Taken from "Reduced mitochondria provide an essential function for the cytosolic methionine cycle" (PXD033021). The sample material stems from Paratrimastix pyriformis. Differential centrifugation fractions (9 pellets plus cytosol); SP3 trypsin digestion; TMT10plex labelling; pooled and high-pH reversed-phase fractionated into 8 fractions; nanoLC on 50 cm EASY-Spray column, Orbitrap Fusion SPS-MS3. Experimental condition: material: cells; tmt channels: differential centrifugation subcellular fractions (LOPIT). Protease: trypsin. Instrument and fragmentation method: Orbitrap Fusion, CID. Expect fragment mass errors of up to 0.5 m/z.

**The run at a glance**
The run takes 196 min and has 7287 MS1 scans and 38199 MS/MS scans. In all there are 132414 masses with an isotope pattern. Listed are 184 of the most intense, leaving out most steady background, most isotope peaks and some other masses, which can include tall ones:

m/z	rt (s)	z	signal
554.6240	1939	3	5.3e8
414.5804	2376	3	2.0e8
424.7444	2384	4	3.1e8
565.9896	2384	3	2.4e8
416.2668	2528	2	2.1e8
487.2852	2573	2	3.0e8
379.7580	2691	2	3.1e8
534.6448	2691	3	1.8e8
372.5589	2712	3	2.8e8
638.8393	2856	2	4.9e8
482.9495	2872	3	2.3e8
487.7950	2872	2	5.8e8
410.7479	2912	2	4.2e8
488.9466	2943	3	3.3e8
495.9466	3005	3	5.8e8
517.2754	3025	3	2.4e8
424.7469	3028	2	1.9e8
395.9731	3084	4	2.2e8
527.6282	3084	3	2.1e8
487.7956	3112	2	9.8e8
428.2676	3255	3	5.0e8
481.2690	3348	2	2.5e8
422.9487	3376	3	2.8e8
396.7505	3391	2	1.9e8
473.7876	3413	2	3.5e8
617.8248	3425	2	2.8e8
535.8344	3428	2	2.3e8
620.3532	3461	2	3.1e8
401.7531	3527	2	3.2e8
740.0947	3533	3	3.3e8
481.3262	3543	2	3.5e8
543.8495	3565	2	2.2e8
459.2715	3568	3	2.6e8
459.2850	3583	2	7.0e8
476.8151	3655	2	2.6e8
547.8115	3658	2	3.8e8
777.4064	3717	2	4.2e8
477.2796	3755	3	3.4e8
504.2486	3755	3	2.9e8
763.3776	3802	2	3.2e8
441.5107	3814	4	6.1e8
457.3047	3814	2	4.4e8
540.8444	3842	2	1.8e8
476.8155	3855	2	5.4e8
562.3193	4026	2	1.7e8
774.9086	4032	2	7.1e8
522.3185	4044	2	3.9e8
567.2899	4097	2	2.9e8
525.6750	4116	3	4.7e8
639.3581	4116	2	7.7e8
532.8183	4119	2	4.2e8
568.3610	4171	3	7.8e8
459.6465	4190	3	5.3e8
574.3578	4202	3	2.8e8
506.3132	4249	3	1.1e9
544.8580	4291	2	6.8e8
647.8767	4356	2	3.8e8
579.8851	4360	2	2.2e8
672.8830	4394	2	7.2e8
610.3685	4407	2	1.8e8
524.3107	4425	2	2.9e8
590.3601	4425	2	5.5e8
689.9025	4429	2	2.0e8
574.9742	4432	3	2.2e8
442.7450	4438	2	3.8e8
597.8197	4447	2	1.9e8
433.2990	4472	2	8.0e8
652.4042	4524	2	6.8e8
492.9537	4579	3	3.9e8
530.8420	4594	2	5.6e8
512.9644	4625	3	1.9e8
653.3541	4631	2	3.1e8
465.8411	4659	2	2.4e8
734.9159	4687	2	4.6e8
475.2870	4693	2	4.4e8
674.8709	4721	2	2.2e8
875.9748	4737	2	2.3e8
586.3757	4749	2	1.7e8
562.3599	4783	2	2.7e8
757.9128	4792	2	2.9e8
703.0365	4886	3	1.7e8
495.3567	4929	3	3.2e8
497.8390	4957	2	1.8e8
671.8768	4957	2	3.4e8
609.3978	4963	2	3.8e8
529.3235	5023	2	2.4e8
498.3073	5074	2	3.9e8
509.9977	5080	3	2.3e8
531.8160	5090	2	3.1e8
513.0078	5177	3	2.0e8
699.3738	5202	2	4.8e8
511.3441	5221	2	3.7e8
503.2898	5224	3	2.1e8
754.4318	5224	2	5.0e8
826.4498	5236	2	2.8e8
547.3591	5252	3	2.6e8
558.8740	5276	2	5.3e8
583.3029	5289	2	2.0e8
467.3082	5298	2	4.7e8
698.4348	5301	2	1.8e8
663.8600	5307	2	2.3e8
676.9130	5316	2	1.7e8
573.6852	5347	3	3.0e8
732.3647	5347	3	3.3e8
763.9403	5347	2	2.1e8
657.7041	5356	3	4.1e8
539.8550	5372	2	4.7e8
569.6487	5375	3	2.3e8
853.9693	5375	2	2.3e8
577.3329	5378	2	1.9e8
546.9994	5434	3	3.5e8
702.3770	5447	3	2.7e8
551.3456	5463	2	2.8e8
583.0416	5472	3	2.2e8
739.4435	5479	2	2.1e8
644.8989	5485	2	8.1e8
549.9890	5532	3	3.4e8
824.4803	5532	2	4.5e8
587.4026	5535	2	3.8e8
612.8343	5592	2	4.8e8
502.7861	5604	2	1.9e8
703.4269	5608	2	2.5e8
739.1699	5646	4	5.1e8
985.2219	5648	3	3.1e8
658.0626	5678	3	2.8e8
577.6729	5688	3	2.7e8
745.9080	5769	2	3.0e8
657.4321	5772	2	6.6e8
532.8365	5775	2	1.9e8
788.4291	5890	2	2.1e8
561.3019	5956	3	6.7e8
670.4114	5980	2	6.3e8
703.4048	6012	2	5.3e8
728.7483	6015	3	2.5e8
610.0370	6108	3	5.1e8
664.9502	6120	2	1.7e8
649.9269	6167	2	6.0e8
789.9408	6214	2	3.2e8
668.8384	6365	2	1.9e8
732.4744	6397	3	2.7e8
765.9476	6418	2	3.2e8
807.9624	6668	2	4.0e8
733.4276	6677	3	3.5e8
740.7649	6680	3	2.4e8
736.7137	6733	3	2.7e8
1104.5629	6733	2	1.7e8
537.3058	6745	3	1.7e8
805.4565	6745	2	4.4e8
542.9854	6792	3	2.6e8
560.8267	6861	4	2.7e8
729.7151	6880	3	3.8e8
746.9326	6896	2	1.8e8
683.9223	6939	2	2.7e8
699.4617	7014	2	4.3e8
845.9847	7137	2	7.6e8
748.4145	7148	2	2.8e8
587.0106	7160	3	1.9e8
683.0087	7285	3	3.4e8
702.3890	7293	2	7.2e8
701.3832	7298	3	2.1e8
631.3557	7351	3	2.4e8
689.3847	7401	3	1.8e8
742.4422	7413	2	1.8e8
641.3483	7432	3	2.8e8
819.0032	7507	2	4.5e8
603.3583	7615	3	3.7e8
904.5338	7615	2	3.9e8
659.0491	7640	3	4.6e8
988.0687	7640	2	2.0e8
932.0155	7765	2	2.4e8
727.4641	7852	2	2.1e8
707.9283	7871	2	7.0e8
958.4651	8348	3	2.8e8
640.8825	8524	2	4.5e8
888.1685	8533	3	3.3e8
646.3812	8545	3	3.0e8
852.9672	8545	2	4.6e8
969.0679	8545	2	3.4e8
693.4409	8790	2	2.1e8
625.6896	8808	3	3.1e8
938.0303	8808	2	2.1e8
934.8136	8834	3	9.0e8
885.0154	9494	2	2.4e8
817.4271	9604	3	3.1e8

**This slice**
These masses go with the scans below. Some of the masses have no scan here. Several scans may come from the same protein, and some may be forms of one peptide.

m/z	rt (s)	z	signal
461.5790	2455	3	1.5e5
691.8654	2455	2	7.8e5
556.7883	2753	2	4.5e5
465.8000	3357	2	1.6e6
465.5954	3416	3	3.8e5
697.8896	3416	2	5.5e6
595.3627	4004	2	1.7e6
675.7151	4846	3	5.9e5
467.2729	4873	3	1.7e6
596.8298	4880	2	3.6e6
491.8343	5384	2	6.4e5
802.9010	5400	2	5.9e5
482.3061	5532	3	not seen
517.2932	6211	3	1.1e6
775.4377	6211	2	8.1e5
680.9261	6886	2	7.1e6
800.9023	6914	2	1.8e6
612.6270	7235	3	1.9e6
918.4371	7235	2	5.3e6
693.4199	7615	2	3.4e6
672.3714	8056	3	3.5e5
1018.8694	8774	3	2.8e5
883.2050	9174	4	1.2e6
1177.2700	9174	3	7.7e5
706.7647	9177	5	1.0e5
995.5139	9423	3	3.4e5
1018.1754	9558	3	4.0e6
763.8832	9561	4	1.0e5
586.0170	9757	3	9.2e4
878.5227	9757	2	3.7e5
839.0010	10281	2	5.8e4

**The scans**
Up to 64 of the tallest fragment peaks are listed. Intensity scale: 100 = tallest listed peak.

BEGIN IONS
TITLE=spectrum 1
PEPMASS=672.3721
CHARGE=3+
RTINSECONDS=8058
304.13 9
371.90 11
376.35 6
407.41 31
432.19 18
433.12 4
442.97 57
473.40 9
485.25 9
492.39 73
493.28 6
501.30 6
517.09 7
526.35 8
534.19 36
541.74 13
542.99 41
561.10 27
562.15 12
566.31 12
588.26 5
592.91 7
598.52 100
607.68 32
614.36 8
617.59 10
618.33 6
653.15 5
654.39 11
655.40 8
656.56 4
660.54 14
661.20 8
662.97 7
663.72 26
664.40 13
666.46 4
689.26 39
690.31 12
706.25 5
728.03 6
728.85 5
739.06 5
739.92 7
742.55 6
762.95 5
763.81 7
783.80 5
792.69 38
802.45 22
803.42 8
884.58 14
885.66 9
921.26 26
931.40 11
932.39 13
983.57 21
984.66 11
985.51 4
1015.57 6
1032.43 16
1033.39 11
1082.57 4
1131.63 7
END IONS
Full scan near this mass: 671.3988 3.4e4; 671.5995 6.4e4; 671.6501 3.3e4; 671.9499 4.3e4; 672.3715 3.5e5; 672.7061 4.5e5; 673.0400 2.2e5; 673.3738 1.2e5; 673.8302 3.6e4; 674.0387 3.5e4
Proposed peptide: [+229.1629]-ISALQAAVTELQEQER, 99%
Protein: Serine/threonine-protein kinase CTR1 (PAPYR_5854, A0ABQ8UP09)
Peak assignments:
598.52 → b10-H2O²⁺
492.39 → b8²⁺
542.99 → b9²⁺
689.26 → y5
792.69 → b13²⁺
607.68 → b10²⁺
407.41 → b6²⁺
561.10 → y4
663.72 → b11²⁺
921.26 → b15²⁺
802.45 → y6
983.57 → b8
432.19 → y3
1032.43 → y8
884.58 → b7
562.15 → y4 M+1
566.31 → y9²⁺
690.31 → y5 M+1
931.40 → y7
1033.39 → y8 M+1
984.66 → b8 M+1
304.13 → y2
885.66 → b7 M+1
803.42 → y6 M+1
614.36 → b4
592.91 → y10-H2O²⁺
1131.63 → y9
742.55 → b5
501.30 → b3
728.03 → b12²⁺
433.12 → y3 M+1

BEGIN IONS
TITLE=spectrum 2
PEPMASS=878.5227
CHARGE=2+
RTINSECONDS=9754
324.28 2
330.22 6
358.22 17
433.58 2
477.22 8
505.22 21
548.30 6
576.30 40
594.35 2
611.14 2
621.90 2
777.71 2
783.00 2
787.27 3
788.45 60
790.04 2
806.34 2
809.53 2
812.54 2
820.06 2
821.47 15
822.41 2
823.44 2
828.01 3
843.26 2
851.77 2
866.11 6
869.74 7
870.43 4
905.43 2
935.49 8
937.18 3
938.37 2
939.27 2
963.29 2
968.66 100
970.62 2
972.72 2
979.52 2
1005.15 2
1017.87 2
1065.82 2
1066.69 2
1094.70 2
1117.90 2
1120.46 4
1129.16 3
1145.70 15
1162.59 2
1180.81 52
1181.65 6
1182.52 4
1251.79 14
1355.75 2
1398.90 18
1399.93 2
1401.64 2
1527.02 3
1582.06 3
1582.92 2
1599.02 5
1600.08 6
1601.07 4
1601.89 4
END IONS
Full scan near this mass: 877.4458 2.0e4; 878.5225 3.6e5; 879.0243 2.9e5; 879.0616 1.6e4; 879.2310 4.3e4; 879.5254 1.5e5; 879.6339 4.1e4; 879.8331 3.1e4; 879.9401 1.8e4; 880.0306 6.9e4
Proposed peptide: [+229.1629]-QFAPDFPLPLLLR, 99%
Protein: Tetratricopeptide repeat protein (PAPYR_4070, A0ABQ8UPM0)
Peak assignments:
968.66 → y8
788.45 → b5
1180.81 → y10
576.30 → b3
505.22 → b2
1398.90 → y12
358.22 → b1
821.47 → y7
1145.70 → b8
1251.79 → y11
935.49 → b6
477.22 → a2
869.74 → prec-H2O²⁺
1181.65 → y10 M+1
548.30 → a3
330.22 → a1
1582.06 → b12
1066.69 → y9-NH3
1355.75 → b10
1399.93 → y12 M+1
822.41 → y7 M+1
1582.92 → b12 M+1

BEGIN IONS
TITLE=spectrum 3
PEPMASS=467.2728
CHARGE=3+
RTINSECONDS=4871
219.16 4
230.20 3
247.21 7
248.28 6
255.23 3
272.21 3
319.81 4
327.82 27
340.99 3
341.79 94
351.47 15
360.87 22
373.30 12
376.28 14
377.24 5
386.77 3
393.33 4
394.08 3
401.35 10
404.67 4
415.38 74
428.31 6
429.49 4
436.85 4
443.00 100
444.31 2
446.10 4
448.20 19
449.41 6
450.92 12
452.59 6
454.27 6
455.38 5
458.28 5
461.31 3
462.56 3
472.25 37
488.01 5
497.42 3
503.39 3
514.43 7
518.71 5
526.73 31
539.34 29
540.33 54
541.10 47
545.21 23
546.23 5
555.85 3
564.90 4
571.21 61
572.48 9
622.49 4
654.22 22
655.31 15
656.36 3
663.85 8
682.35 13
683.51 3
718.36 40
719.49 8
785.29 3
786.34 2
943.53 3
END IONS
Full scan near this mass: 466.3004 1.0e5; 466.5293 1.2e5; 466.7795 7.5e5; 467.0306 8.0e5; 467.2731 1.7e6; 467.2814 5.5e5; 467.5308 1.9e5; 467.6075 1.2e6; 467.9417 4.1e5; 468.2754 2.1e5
Proposed peptide: [+229.1629]-FAPHFVVTPR, 99%
Protein: Arsenite methyltransferase (PAPYR_6940, A0ABQ8UHB6)
Peak assignments:
341.79 → b4²⁺ or y9³⁺
415.38 → b5²⁺
571.21 → y5
718.36 → y6
472.25 → y4
545.21 → b3
448.20 → b2
682.35 → b4
373.30 → y3
719.49 → y6 M+1
514.43 → b7²⁺
454.27 → y4-H2O
428.31 → y7²⁺
546.23 → b3 M+1
564.90 → b8²⁺
683.51 → b4 M+1
272.21 → y2

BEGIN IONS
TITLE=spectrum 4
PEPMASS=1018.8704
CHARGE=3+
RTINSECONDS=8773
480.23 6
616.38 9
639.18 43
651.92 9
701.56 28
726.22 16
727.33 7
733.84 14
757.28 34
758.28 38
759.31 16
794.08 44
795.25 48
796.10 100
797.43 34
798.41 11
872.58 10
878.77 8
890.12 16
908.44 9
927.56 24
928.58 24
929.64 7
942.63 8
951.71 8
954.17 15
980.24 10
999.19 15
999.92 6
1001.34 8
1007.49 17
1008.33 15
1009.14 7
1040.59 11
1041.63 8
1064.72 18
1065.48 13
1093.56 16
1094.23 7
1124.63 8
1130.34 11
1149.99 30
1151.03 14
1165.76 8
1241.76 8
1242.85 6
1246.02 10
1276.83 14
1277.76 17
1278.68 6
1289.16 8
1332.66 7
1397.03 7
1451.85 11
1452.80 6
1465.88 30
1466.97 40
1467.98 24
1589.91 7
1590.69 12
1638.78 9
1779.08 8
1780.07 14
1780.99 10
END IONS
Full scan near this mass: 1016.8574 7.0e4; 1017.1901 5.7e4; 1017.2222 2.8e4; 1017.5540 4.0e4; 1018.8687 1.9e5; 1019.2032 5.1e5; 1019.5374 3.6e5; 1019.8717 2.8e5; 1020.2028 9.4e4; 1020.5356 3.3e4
Proposed peptide: [+229.1629]-DFPHAPLGPDPTDPGASLLGLPSVAMPR, 90%
Protein: Glycosyltransferase (PAPYR_1379, A0ABQ8USS6)
Peak assignments:
795.25 → b13²⁺
639.18 → b10²⁺
797.43 → b5
757.28 → y7
1465.88 → y15
1149.99 → b21²⁺
927.56 → y9
1064.72 → b19²⁺ or b8
1007.49 → b7
890.12 → y18²⁺
726.22 → b4
999.19 → b18-H2O²⁺
1276.83 → b10
733.84 → y15²⁺
1040.59 → y10
798.41 → b5 M+1
872.58 → b15²⁺
908.44 → b16²⁺
1779.08 → y18
1041.63 → y10 M+1
1241.76 → b23²⁺
942.63 → b17-H2O²⁺
951.71 → b17²⁺
1589.91 → b13
727.33 → b4 M+1

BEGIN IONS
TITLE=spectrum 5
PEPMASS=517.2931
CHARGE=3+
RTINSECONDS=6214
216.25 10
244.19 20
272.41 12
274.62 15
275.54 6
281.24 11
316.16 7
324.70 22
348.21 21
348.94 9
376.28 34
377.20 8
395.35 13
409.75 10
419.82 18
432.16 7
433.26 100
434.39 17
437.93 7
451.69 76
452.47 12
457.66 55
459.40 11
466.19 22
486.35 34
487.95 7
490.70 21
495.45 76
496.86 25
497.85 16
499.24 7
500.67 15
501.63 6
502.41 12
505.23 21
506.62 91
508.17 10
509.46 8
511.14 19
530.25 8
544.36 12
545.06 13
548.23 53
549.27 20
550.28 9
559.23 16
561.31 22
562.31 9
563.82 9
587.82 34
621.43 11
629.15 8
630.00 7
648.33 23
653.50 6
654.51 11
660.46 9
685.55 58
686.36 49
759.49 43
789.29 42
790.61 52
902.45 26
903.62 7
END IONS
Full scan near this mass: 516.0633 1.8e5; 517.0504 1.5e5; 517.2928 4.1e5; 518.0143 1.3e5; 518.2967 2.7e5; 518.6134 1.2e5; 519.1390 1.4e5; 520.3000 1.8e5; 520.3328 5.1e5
Proposed peptide: [+229.1629]-DMLAEISQGK[+229.1629], 99%
Protein: 60S ribosomal protein L12-A (PAPYR_9600, A0ABQ8UAS1)
Peak assignments:
433.26 → y2
495.45 → b7²⁺
451.69 → b6²⁺
789.29 → b5
376.28 → y1
587.82 → b9²⁺
486.35 → b7-H2O²⁺
902.45 → b6
648.33 → y4
561.31 → y3
324.70 → y4²⁺
434.39 → y2 M+1
559.23 → b8²⁺
395.35 → b5²⁺
281.24 → y3²⁺
562.31 → y3 M+1
660.46 → b4
377.20 → y1 M+1
903.62 → b6 M+1

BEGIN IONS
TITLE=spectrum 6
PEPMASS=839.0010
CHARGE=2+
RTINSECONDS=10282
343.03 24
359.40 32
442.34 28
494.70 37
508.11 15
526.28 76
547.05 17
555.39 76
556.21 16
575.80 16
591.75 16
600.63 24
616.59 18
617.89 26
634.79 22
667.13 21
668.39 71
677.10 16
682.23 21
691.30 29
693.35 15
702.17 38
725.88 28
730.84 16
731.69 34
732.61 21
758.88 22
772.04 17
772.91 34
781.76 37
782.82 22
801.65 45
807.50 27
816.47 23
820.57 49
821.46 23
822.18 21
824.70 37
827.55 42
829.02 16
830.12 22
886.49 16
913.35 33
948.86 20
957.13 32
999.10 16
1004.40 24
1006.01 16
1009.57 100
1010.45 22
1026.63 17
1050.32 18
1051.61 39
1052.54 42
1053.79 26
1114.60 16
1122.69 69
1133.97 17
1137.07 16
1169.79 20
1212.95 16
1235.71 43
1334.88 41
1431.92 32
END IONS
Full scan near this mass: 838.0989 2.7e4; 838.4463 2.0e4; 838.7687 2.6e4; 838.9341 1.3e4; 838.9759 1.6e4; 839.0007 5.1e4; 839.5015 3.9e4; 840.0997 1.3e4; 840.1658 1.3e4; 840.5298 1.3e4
Proposed peptide: [+229.1629]-IVLLPLSGFFDAR, 99%
Protein: Phosphatidylinositol glycan anchor biosynthesis class U protein (PAPYR_446, A0ABQ8UVR3)
Peak assignments:
1009.57 → y9
555.39 → b3
1122.69 → y10
1235.71 → y11
1334.88 → y12
1431.92 → b11
442.34 → b2
1010.45 → y9 M+1
830.12 → prec-H2O²⁺
1169.79 → b9
556.21 → b3 M+1

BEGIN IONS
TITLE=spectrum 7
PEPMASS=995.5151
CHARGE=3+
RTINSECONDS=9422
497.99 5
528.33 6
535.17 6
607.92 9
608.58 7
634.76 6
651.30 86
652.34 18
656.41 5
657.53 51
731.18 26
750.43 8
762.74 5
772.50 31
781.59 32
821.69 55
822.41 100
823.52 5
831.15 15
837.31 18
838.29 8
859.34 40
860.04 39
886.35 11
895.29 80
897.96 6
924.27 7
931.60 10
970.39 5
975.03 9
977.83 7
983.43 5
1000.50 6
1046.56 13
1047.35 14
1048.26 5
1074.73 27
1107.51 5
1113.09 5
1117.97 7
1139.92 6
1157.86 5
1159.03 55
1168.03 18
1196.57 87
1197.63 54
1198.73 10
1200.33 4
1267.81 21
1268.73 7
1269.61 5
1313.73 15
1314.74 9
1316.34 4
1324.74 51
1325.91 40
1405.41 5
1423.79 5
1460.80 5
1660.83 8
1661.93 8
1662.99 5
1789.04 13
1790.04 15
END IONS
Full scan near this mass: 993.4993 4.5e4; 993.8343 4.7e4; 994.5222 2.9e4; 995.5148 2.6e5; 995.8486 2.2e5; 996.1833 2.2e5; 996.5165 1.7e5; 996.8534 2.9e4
Proposed peptide: [+229.1629]-FASPADIDPAVFTVGAPVYSVPEYSR, 99%
Protein: H/ACA ribonucleoprotein complex non-core subunit NAF1 (PAPYR_1313, A0ABQ8USP1)
Peak assignments:
1196.57 → y10
651.30 → y5
895.29 → b16²⁺
1197.63 → y10 M+1
657.53 → b11²⁺
1324.74 → y12
859.34 → b15²⁺
1325.91 → y12 M+1
781.59 → b13²⁺
772.50 → b13-H2O²⁺
1074.73 → b19²⁺
731.18 → b12²⁺
1267.81 → y11
652.34 → y5 M+1
837.31 → y7
1168.03 → b21²⁺ or y22-H2O²⁺
1790.04 → b16 M+1
831.15 → b14²⁺
1313.73 → b11
1046.56 → b8
1789.04 → b16
886.35 → y16²⁺ or b16-H2O²⁺
931.60 → b7
607.92 → b10²⁺
1314.74 → b11 M+1
838.29 → y7 M+1
1661.93 → b14 M+1
1660.83 → b14
750.43 → y6
1268.73 → y11 M+1
1000.50 → y8
1460.80 → b12
1423.79 → y13
983.43 → y8-NH3

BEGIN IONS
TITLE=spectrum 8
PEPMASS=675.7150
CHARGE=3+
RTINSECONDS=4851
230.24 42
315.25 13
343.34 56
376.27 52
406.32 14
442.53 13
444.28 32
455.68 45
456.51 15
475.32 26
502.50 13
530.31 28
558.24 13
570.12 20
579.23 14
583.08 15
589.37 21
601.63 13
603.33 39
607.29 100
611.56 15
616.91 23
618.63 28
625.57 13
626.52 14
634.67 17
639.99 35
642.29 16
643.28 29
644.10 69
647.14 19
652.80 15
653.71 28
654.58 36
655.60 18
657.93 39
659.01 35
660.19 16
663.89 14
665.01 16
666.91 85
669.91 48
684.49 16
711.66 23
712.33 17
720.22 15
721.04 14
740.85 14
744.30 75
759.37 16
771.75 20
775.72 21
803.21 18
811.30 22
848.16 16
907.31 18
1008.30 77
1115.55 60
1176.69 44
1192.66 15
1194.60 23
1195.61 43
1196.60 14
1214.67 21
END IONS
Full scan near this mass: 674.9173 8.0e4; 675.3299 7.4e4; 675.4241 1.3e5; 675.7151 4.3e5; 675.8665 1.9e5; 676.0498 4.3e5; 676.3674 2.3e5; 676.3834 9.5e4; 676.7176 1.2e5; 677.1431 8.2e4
Proposed peptide: [+229.1629]-AQMQAALGDVHAQVK[+229.1629], 98%
Protein: Phosphatidylinositol glycan anchor biosynthesis class U protein (PAPYR_446, A0ABQ8UVR3)
Peak assignments:
1115.55 → b9
376.27 → y1
455.68 → y6²⁺
1195.61 → y9
603.33 → y3
475.32 → y2
1214.67 → b10
589.37 → y9-H2O²⁺
712.33 → b12²⁺
759.37 → b5
1196.60 → y9 M+1
406.32 → y5²⁺
558.24 → b9²⁺

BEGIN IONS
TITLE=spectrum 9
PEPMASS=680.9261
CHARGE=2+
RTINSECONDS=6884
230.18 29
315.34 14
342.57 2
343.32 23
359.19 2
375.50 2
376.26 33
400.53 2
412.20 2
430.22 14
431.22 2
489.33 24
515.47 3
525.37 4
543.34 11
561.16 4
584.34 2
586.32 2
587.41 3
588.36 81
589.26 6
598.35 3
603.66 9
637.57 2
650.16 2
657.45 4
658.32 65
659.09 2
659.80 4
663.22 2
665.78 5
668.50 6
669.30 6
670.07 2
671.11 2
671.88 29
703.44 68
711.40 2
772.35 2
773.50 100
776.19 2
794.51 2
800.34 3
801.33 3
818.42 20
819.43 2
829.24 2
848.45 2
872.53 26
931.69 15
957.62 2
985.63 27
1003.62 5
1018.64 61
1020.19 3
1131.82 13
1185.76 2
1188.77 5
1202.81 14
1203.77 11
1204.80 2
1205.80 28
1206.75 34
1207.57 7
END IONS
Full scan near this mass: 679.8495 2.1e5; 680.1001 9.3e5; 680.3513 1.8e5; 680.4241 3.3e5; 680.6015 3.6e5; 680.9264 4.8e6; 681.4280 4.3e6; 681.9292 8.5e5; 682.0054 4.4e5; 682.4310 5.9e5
Proposed peptide: [+229.1629]-ISLDDVIK[+229.1629], 99%
Protein: 60S ribosomal protein L12-A (PAPYR_9600, A0ABQ8UAS1)
Peak assignments:
773.50 → b5
588.36 → y3
703.44 → y4
658.32 → b4
1018.64 → y7
376.26 → y1
671.88 → prec-H2O²⁺
985.63 → b7
872.53 → b6
489.33 → y2
343.32 → b1
818.42 → y5
931.69 → y6
315.34 → a1
430.22 → b2
543.34 → b3
589.26 → y3 M+1
525.37 → b3-H2O
515.47 → a3
800.34 → y5-H2O
431.22 → b2 M+1
819.43 → y5 M+1
359.19 → y1-NH3
412.20 → b2-H2O

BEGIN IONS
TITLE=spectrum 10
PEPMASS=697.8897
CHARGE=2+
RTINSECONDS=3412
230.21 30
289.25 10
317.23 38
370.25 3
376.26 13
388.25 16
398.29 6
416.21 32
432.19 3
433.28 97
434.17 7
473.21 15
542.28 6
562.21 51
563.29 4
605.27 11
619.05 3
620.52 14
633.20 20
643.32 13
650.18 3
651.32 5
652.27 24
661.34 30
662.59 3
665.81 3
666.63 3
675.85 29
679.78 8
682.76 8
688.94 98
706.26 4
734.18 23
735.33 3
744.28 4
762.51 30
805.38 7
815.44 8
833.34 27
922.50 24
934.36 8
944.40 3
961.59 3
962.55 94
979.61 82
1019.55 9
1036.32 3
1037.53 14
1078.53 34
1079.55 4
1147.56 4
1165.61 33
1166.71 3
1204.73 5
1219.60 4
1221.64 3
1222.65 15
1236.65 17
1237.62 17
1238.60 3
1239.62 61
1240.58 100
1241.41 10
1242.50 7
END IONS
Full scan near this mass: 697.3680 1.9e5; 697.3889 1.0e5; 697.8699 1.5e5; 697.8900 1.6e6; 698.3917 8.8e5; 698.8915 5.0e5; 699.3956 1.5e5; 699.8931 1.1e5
Proposed peptide: [+229.1629]-SVGC[+57.0215]TVEGK[+229.1629], 99%
Protein: 60S ribosomal protein L12-A (PAPYR_9600, A0ABQ8UAS1)
Peak assignments:
688.94 → prec-H2O²⁺
433.28 → y2
962.55 → b7
979.61 → y7
562.21 → y3
317.23 → b1
1078.53 → y8
416.21 → b2
762.51 → y5
661.34 → y4
833.34 → b6
922.50 → y6
734.18 → b5
633.20 → b4
388.25 → a2
473.21 → b3
643.32 → y4-H2O
376.26 → y1
605.27 → a4
289.25 → a1
1019.55 → b8
934.36 → a7
815.44 → b6-H2O
805.38 → a6
434.17 → y2 M+1
398.29 → b2-H2O
706.26 → a5
744.28 → y5-H2O
563.29 → y3 M+1
1079.55 → y8 M+1
961.59 → y7-H2O
735.33 → b5 M+1
944.40 → b7-H2O

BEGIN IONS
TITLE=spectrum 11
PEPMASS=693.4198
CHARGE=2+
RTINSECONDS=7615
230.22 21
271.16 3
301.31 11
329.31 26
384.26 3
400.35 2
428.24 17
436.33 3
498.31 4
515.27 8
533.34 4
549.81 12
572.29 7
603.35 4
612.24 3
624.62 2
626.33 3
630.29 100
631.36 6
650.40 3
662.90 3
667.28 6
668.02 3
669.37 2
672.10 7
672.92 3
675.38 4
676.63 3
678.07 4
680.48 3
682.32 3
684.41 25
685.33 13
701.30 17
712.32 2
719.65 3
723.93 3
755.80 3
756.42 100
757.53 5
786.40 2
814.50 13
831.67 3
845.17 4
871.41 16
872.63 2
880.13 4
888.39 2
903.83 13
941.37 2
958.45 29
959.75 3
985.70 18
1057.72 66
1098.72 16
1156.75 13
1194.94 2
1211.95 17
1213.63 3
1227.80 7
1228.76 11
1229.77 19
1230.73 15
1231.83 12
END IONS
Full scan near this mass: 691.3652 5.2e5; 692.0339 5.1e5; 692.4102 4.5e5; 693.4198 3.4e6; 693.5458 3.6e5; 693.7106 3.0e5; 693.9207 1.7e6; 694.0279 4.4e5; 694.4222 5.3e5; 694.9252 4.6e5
Proposed peptide: [+229.1629]-VVSDALGNLLR, 99%
Protein: Phosphatidylinositol glycan anchor biosynthesis class U protein (PAPYR_446, A0ABQ8UVR3)
Peak assignments:
630.29 → b4
756.42 → y7
1057.72 → y10
958.45 → y9
329.31 → b1
684.41 → prec-H2O²⁺
428.24 → b2
701.30 → b5
871.41 → y8 or b7
1098.72 → b9
685.33 → y6
814.50 → b6
301.31 → a1
515.27 → y4 or b3
572.29 → y5
631.36 → b4 M+1
757.53 → y7 M+1
612.24 → b4-H2O
384.26 → y3-NH3
271.16 → y2-NH3
400.35 → a2
941.37 → y9-NH3
786.40 → a6

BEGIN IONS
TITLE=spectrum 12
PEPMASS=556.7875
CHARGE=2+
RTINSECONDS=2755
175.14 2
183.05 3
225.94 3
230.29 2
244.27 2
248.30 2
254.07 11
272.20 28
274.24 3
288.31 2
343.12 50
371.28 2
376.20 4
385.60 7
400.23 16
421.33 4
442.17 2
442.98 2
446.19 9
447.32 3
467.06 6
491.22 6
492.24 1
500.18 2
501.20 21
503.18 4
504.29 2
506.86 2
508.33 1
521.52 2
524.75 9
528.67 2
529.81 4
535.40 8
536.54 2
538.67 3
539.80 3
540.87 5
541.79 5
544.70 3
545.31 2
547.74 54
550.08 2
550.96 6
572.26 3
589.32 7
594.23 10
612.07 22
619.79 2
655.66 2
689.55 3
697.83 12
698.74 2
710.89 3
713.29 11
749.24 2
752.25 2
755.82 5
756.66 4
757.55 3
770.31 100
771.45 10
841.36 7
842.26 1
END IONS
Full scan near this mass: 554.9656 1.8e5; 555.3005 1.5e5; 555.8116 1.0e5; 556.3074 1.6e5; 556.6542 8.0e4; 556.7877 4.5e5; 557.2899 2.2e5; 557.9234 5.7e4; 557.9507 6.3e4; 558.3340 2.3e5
Proposed peptide: [+42.0106]-ASAAPTATPQR, 98%
Protein: GDP-L-fucose synthase (PAPYR_10347, A0ABQ8U7X3)
Peak assignments:
770.31 → y7
547.74 → prec-H2O²⁺
343.12 → b4
272.20 → b3
501.20 → y4
400.23 → y3
254.07 → b3-H2O
713.29 → b8
771.45 → y7 M+1
594.23 → b7-H2O
385.60 → y7²⁺
841.36 → y8
572.26 → y5
183.05 → b2-H2O
752.25 → y7-H2O
500.18 → y10²⁺
842.26 → y8 M+1

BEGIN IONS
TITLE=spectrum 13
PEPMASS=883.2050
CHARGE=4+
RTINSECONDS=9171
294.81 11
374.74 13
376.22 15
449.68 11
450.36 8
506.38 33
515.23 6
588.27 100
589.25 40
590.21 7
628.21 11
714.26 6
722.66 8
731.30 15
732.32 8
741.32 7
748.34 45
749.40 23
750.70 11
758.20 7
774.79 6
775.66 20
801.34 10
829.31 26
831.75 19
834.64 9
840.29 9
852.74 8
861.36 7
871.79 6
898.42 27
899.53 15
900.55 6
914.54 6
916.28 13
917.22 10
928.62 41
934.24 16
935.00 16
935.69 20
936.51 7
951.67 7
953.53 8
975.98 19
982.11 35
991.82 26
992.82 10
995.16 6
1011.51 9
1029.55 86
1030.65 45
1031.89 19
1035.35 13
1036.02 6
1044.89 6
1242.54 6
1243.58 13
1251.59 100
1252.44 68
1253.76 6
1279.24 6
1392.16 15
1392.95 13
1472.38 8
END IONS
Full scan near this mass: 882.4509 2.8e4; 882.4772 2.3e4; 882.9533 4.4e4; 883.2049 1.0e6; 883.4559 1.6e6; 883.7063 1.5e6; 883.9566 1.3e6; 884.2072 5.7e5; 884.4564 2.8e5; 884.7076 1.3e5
Proposed peptide: [+229.1629]-QLDDGASIPDNSVDIVISNC[+57.0215]VINLC[+57.0215]PDK[+229.1629], 99%
Protein: Arsenite methyltransferase (PAPYR_6940, A0ABQ8UHB6)
Peak assignments:
1251.59 → y20²⁺
588.27 → y3
1029.55 → b8
748.34 → y4
1030.65 → b8 M+1
928.62 → y14-H2O²⁺
589.25 → y3 M+1
898.42 → b7-H2O
829.31 → b6 or b14²⁺
991.82 → b17²⁺
749.40 → y4 M+1
935.00 → b16²⁺
376.22 → y1
899.53 → b7-H2O M+1
1392.16 → b24²⁺
731.30 → y4-NH3 or y10²⁺
374.74 → y4²⁺
916.28 → b7
1035.35 → b18²⁺ or y16-H2O²⁺
294.81 → y3²⁺
917.22 → b7 M+1
801.34 → a6
1011.51 → b8-H2O
861.36 → y5
741.32 → b5-NH3
758.20 → b5
774.79 → y11²⁺
995.16 → y15²⁺
515.23 → b8²⁺

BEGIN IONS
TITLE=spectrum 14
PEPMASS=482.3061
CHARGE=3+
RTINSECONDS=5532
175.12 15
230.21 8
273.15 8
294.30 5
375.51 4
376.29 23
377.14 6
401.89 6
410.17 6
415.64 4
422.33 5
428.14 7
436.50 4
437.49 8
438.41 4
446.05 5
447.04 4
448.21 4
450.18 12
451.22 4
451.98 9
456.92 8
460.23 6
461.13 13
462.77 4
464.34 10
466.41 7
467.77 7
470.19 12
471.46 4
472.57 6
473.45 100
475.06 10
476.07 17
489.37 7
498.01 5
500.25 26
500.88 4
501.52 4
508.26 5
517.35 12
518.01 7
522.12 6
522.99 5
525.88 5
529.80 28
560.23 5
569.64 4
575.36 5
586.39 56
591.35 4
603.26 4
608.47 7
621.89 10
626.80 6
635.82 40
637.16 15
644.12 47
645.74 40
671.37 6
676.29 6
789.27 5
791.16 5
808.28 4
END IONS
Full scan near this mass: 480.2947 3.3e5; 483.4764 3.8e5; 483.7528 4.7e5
Proposed peptide: [+229.1629]-K[+229.1629]GWDLLVR, 85%
Protein: Glycosyltransferase (PAPYR_1379, A0ABQ8USS6)
Peak assignments:
473.45 → b4²⁺
586.39 → b6²⁺
644.12 → b2
635.82 → b7²⁺
529.80 → b5²⁺
500.25 → y4
175.12 → y1
464.34 → b4-H2O²⁺

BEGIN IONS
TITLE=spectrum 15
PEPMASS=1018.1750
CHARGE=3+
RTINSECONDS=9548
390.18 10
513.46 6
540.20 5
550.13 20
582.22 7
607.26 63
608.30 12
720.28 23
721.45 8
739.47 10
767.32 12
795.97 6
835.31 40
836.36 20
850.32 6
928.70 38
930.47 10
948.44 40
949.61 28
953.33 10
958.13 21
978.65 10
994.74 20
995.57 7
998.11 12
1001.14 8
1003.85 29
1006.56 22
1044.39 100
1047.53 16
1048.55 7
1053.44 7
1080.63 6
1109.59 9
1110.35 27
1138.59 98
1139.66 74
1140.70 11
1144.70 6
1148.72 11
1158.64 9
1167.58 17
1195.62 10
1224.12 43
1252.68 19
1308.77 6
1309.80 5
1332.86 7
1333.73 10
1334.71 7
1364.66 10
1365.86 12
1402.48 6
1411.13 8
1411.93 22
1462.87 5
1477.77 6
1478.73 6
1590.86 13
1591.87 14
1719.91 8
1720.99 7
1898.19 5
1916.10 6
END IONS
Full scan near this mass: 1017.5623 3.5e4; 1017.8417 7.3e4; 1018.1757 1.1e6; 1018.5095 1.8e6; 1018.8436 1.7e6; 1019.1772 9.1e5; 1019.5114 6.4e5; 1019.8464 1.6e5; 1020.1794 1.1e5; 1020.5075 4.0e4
Proposed peptide: [+229.1629]-FYGC[+57.0215]GNPIPELIEGQTVLDLGC[+57.0215]GTGR, 99%
Protein: Arsenite methyltransferase (PAPYR_6940, A0ABQ8UHB6)
Peak assignments:
1044.39 → b17-H2O²⁺
1138.59 → b8
1139.66 → b8 M+1
607.26 → y6
1224.12 → b20²⁺
948.44 → y9
835.31 → y8
1003.85 → b16²⁺
949.61 → y9 M+1
720.28 → y7
958.13 → y18²⁺
550.13 → y5
836.36 → y8 M+1
994.74 → b16-H2O²⁺
1167.58 → b19²⁺
1047.53 → y10
1591.87 → b12 M+1
1590.86 → b12
608.30 → y6 M+1
1148.72 → y22²⁺ or y11
1333.73 → y13
1364.66 → b10
390.18 → y4
930.47 → y9-H2O
953.33 → b15²⁺
739.47 → b11²⁺ or b4-H2O
1109.59 → b18²⁺
1719.91 → b13
721.45 → y7 M+1
1411.13 → b24²⁺
1048.55 → y10 M+1
1720.99 → b13 M+1
1334.71 → y13 M+1
1477.77 → b11
795.97 → b12²⁺
1478.73 → b11 M+1
1462.87 → y14
540.20 → b2

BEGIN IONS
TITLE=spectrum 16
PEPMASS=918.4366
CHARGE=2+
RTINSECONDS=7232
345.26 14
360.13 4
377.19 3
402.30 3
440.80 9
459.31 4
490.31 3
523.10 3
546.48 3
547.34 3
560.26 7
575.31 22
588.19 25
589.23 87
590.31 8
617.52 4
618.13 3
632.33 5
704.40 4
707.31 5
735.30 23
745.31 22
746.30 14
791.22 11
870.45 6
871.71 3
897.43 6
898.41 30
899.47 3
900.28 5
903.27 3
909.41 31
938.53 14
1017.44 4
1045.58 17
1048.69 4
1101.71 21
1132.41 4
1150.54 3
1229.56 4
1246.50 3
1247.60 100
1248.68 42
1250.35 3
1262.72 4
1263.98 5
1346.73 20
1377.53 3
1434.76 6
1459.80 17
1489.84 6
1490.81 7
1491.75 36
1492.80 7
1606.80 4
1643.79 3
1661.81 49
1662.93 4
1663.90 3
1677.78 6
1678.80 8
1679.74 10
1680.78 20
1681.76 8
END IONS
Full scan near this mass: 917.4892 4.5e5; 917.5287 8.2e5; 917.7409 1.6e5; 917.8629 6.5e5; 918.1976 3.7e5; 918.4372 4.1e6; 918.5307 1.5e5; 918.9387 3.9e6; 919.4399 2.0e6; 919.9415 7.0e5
Proposed peptide: [+229.1629]-DGGEFYFSDVISDR, 99%
Protein: Arsenite methyltransferase (PAPYR_6940, A0ABQ8UHB6)
Peak assignments:
1247.60 → b9
589.23 → y5
1661.81 → b13
1248.68 → y10
1491.75 → y13
909.41 → prec-H2O²⁺
898.41 → b6
588.19 → b4
735.30 → b5
1101.71 → y9
1346.73 → b10
1459.80 → b11
1045.58 → b7
345.26 → b1
938.53 → y8
590.31 → y5 M+1
1492.80 → y13 M+1
560.26 → a4
1434.76 → y12
870.45 → a6
1662.93 → b13 M+1
360.13 → y3-NH3
459.31 → b3
704.40 → y6
1229.56 → b9-H2O
402.30 → b2
490.31 → y4
1643.79 → b13-H2O
377.19 → y3
899.47 → b6 M+1

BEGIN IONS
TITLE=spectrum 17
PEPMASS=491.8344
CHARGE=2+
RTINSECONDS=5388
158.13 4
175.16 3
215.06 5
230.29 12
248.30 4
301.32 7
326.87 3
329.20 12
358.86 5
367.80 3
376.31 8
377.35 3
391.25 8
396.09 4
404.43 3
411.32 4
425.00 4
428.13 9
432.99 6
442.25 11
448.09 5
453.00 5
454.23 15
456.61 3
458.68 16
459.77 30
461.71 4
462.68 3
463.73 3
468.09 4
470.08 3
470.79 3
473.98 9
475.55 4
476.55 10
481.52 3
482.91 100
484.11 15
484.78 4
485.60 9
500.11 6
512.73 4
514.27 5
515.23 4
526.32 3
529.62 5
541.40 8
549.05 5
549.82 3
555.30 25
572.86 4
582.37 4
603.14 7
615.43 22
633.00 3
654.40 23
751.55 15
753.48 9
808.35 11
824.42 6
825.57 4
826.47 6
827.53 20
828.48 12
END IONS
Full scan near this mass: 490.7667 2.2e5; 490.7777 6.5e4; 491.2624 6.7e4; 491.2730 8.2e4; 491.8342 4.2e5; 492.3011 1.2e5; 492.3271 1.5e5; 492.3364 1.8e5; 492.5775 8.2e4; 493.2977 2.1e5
Proposed peptide: [+229.1629]-VVLPLGR, 95%
Protein: Class II RPD3 type histone deacetylase protein (PAPYR_6108, A0ABQ8UH84)
Peak assignments:
482.91 → prec-H2O²⁺
555.30 → y5
654.40 → y6
751.55 → b5
329.20 → b1
442.25 → y4
428.13 → b2
541.40 → b3
215.06 → y2-NH3
158.13 → y1-NH3
175.16 → y1

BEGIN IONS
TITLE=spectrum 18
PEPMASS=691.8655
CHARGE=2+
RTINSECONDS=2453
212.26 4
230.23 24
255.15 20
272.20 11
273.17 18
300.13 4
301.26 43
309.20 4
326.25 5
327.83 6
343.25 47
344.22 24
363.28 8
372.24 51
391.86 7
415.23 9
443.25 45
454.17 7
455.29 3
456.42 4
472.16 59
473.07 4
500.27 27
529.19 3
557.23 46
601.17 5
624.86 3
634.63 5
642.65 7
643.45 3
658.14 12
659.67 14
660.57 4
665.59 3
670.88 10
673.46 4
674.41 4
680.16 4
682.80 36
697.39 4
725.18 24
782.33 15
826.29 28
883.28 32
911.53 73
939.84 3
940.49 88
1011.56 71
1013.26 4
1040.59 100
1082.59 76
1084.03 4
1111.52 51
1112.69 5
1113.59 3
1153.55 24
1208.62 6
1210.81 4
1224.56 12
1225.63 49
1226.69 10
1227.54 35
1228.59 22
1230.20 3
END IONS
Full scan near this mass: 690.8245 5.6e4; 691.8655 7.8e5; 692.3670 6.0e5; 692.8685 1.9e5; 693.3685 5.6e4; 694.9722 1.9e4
Proposed peptide: [+229.1629]-AAQGPEDAAAPR, 99%
Protein: S-adenosyl-L-methionine-dependent methyltransferase (PAPYR_1258, A0ABQ8USH3)
Peak assignments:
1040.59 → b9
1082.59 → y11
1011.56 → y10
472.16 → a3
372.24 → b2
1111.52 → b10
343.25 → y3
557.23 → b4
301.26 → b1
682.80 → prec-H2O²⁺
883.28 → y9
826.29 → y8
500.27 → b3
255.15 → y2-NH3
273.17 → a1
272.20 → y2
1208.62 → b11
1112.69 → b10 M+1
326.25 → y3-NH3
529.19 → a4

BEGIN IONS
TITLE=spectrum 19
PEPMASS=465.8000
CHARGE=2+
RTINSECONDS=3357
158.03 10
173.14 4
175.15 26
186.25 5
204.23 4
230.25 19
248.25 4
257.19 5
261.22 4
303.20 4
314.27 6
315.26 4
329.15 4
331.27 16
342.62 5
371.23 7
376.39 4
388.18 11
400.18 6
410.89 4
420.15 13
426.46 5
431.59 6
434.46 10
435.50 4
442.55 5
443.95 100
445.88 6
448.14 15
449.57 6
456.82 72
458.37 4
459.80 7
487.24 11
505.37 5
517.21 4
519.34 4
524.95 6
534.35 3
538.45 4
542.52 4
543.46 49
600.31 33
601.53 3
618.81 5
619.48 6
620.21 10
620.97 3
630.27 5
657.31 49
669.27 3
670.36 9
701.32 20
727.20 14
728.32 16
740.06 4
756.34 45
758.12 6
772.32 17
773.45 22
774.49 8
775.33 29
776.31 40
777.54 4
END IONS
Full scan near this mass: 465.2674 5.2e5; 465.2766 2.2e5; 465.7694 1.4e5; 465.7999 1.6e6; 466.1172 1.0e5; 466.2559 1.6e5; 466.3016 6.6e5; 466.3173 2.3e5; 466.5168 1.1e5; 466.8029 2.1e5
Proposed peptide: [+229.1629]-TLVGGVR, 99%
Protein: 60S ribosomal protein L12-A (PAPYR_9600, A0ABQ8UAS1)
Peak assignments:
443.95 → b2
456.82 → prec-H2O²⁺
543.46 → b3
657.31 → b5
756.34 → b6
600.31 → y6
175.15 → y1
331.27 → y3 or b1
388.18 → y4
487.24 → y5
158.03 → y1-NH3
371.23 → y4-NH3
257.19 → y2-NH3
303.20 → a1

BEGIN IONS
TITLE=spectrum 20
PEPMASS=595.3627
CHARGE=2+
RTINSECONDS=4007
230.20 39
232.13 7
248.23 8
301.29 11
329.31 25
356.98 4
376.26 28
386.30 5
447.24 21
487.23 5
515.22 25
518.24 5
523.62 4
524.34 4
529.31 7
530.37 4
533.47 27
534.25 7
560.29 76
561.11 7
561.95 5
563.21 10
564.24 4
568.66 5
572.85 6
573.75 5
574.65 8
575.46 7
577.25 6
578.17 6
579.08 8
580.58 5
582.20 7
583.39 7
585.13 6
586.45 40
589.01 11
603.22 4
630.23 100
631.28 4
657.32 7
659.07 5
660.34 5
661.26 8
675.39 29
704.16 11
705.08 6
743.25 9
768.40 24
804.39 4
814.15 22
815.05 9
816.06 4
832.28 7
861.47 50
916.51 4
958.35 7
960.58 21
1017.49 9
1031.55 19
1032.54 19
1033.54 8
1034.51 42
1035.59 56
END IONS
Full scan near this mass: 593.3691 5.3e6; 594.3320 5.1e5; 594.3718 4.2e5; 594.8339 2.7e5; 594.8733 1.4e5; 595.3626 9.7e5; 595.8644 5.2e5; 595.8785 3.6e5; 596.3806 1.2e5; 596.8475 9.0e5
Proposed peptide: [+229.1629]-VGEDIAK[+229.1629], 99%
Protein: 60S ribosomal protein L12-A (PAPYR_9600, A0ABQ8UAS1)
Peak assignments:
630.23 → b4
560.29 → y3
861.47 → y6
586.45 → prec-H2O²⁺
675.39 → y4
376.26 → y1
329.31 → b1 or y4-H2O²⁺
515.22 → b3
447.24 → y2
301.29 → a1
743.25 → b5
561.11 → y3 M+1
657.32 → y4-H2O
386.30 → b2
487.23 → a3
804.39 → y5
631.28 → b4 M+1

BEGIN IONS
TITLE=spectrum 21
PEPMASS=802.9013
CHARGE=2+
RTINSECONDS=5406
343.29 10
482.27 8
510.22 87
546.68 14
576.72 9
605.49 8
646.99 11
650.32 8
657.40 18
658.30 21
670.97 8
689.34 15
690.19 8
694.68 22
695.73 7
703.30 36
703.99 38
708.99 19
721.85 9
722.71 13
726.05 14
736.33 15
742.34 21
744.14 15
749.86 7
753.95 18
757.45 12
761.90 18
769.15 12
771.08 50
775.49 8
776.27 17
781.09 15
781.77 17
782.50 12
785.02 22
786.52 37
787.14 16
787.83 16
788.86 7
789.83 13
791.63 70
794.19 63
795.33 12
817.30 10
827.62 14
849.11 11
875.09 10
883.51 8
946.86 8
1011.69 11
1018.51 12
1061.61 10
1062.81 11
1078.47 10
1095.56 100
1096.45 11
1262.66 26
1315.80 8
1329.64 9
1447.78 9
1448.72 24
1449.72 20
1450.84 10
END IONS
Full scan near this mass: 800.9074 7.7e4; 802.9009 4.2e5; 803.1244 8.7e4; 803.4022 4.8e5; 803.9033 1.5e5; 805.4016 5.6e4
Proposed peptide: [+229.1629]-LSNLC[+57.0215]YDYATR, 99%
Protein: Protein kinase domain-containing protein (PAPYR_2555, A0ABQ8URF8)
Peak assignments:
1095.56 → b7
510.22 → y4
794.19 → prec-H2O²⁺
1262.66 → y10
657.40 → b4
1096.45 → b7 M+1
343.29 → b1
1061.61 → y8
1078.47 → b7-NH3
817.30 → b5
1329.64 → b9

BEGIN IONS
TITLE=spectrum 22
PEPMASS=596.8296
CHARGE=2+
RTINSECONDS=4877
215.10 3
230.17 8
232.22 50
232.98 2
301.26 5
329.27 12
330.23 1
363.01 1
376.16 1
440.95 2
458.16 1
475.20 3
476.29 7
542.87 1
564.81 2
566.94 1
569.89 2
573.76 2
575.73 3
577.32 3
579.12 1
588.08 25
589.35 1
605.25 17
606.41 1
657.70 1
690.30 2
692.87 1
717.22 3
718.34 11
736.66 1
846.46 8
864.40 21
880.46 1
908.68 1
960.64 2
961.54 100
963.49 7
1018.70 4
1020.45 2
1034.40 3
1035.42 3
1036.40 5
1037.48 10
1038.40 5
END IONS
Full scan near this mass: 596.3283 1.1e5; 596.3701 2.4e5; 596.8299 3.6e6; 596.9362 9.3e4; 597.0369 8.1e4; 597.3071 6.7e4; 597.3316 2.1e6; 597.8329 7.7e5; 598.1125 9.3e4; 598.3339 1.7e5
Proposed peptide: [+229.1629]-VFEIQDGR, 99%
Protein: DNA-directed RNA polymerase II subunit rpb3 (PAPYR_1158, A0ABQ8UV80)
Peak assignments:
961.54 → b6
232.22 → y2
864.40 → y7
605.25 → b3
329.27 → b1
718.34 → b4
846.46 → b5
476.29 → b2
301.26 → a1
1018.70 → b7
215.10 → y2-NH3
577.32 → a3
717.22 → y6
475.20 → y4
606.41 → b3 M+1

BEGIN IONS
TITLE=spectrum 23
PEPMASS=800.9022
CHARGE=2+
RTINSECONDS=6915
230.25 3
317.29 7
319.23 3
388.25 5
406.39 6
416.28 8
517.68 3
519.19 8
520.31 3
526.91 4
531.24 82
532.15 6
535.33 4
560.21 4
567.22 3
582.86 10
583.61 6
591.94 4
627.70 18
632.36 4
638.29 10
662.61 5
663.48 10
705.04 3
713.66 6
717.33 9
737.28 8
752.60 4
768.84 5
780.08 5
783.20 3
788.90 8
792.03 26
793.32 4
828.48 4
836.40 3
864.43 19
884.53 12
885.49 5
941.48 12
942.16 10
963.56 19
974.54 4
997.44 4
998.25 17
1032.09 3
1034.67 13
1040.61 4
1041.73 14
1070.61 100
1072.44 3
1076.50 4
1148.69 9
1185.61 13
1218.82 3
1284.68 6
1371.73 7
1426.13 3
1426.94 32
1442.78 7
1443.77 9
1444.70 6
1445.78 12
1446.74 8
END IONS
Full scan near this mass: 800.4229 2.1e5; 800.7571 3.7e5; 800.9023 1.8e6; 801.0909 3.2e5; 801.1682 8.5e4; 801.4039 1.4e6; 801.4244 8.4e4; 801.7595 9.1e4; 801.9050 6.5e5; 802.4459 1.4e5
Proposed peptide: [+229.1629]-SVDWFVANYDR, 99%
Protein: GDP-L-fucose synthase (PAPYR_10347, A0ABQ8U7X3)
Peak assignments:
1070.61 → y8
531.24 → b3
1426.94 → b10
792.03 → prec-H2O²⁺
963.56 → b6
864.43 → b5
1185.61 → y9
1034.67 → b7
884.53 → y7
638.29 → y5
717.33 → b4
1148.69 → b8
416.28 → b2
737.28 → y6
317.29 → b1
1284.68 → y10
532.15 → b3 M+1
885.49 → y7 M+1
388.25 → a2
567.22 → y4

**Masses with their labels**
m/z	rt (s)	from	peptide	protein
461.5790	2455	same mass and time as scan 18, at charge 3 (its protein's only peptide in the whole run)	[+229.1629]-AAQGPEDAAAPR	S-adenosyl-L-methionine-dependent methyltransferase (A0ABQ8USH3) (rests on one peptide)
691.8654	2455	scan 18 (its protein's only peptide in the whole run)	[+229.1629]-AAQGPEDAAAPR	S-adenosyl-L-methionine-dependent methyltransferase (A0ABQ8USH3) (rests on one peptide)
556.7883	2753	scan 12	[+42.0106]-ASAAPTATPQR	GDP-L-fucose synthase (A0ABQ8U7X3)
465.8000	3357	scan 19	[+229.1629]-TLVGGVR	60S ribosomal protein L12-A (A0ABQ8UAS1)
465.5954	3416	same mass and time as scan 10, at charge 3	[+229.1629]-SVGC[+57.0215]TVEGK[+229.1629]	60S ribosomal protein L12-A (A0ABQ8UAS1)
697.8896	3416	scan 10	[+229.1629]-SVGC[+57.0215]TVEGK[+229.1629]	60S ribosomal protein L12-A (A0ABQ8UAS1)
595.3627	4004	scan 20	[+229.1629]-VGEDIAK[+229.1629]	60S ribosomal protein L12-A (A0ABQ8UAS1)
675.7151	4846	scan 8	[+229.1629]-AQMQAALGDVHAQVK[+229.1629]	Phosphatidylinositol glycan anchor biosynthesis class U protein (A0ABQ8UVR3)
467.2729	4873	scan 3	[+229.1629]-FAPHFVVTPR	Arsenite methyltransferase (A0ABQ8UHB6)
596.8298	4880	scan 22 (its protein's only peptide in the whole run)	[+229.1629]-VFEIQDGR	DNA-directed RNA polymerase II subunit rpb3 (A0ABQ8UV80) (rests on one peptide)
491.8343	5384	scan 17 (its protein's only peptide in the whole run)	[+229.1629]-VVLPLGR	Class II RPD3 type histone deacetylase protein (A0ABQ8UH84) (rests on one peptide)
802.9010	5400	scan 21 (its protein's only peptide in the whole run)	[+229.1629]-LSNLC[+57.0215]YDYATR	Protein kinase domain-containing protein (A0ABQ8URF8) (rests on one peptide)
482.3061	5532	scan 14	[+229.1629]-K[+229.1629]GWDLLVR	Glycosyltransferase (A0ABQ8USS6)
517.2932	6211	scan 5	[+229.1629]-DMLAEISQGK[+229.1629]	60S ribosomal protein L12-A (A0ABQ8UAS1)
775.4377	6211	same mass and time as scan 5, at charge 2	[+229.1629]-DMLAEISQGK[+229.1629]	60S ribosomal protein L12-A (A0ABQ8UAS1)
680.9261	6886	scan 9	[+229.1629]-ISLDDVIK[+229.1629]	60S ribosomal protein L12-A (A0ABQ8UAS1)
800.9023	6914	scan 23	[+229.1629]-SVDWFVANYDR	GDP-L-fucose synthase (A0ABQ8U7X3)
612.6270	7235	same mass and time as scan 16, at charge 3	[+229.1629]-DGGEFYFSDVISDR	Arsenite methyltransferase (A0ABQ8UHB6)
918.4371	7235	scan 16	[+229.1629]-DGGEFYFSDVISDR	Arsenite methyltransferase (A0ABQ8UHB6)
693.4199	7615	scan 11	[+229.1629]-VVSDALGNLLR	Phosphatidylinositol glycan anchor biosynthesis class U protein (A0ABQ8UVR3)
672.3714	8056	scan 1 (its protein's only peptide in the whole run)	[+229.1629]-ISALQAAVTELQEQER	Serine/threonine-protein kinase CTR1 (A0ABQ8UP09) (rests on one peptide)
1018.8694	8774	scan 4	[+229.1629]-DFPHAPLGPDPTDPGASLLGLPSVAMPR	Glycosyltransferase (A0ABQ8USS6)
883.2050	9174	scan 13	[+229.1629]-QLDDGASIPDNSVDIVISNC[+57.0215]VINLC[+57.0215]PDK[+229.1629]	Arsenite methyltransferase (A0ABQ8UHB6)
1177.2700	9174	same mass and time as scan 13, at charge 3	[+229.1629]-QLDDGASIPDNSVDIVISNC[+57.0215]VINLC[+57.0215]PDK[+229.1629]	Arsenite methyltransferase (A0ABQ8UHB6)
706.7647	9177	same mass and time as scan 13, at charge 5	[+229.1629]-QLDDGASIPDNSVDIVISNC[+57.0215]VINLC[+57.0215]PDK[+229.1629]	Arsenite methyltransferase (A0ABQ8UHB6)
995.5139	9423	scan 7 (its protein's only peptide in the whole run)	[+229.1629]-FASPADIDPAVFTVGAPVYSVPEYSR	H/ACA ribonucleoprotein complex non-core subunit NAF1 (A0ABQ8USP1) (rests on one peptide)
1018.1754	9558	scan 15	[+229.1629]-FYGC[+57.0215]GNPIPELIEGQTVLDLGC[+57.0215]GTGR	Arsenite methyltransferase (A0ABQ8UHB6)
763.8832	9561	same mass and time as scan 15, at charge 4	[+229.1629]-FYGC[+57.0215]GNPIPELIEGQTVLDLGC[+57.0215]GTGR	Arsenite methyltransferase (A0ABQ8UHB6)
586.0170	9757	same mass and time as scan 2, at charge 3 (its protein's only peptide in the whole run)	[+229.1629]-QFAPDFPLPLLLR	Tetratricopeptide repeat protein (A0ABQ8UPM0) (rests on one peptide)
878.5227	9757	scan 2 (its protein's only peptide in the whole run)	[+229.1629]-QFAPDFPLPLLLR	Tetratricopeptide repeat protein (A0ABQ8UPM0) (rests on one peptide)
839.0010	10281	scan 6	[+229.1629]-IVLLPLSGFFDAR	Phosphatidylinositol glycan anchor biosynthesis class U protein (A0ABQ8UVR3)

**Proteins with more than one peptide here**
- Scans 3, 13, 15 and 16: 4 peptides of Arsenite methyltransferase (PAPYR_6940, A0ABQ8UHB6). These scans cover residues 89-114, 172-199, 212-225 and 505-514 of its 690 residues.
- Scans 4 and 14: 2 peptides of Glycosyltransferase (PAPYR_1379, A0ABQ8USS6). These scans cover residues 243-250 and 309-336 of its 493 residues.
- Scans 5, 9, 10, 19 and 20: 5 peptides of 60S ribosomal protein L12-A (PAPYR_9600, A0ABQ8UAS1). These scans cover residues 42-48, 104-111, 124-130, 138-146 and 150-159 of its 165 residues.
- Scans 6, 8 and 11: 3 peptides of Phosphatidylinositol glycan anchor biosynthesis class U protein (PAPYR_446, A0ABQ8UVR3). These scans cover residues 18-30, 1626-1636 and 1784-1798 of its 2279 residues.
- Scans 12 and 23: 2 peptides of GDP-L-fucose synthase (PAPYR_10347, A0ABQ8U7X3). These scans cover residues 2-12 and 312-322 of its 325 residues.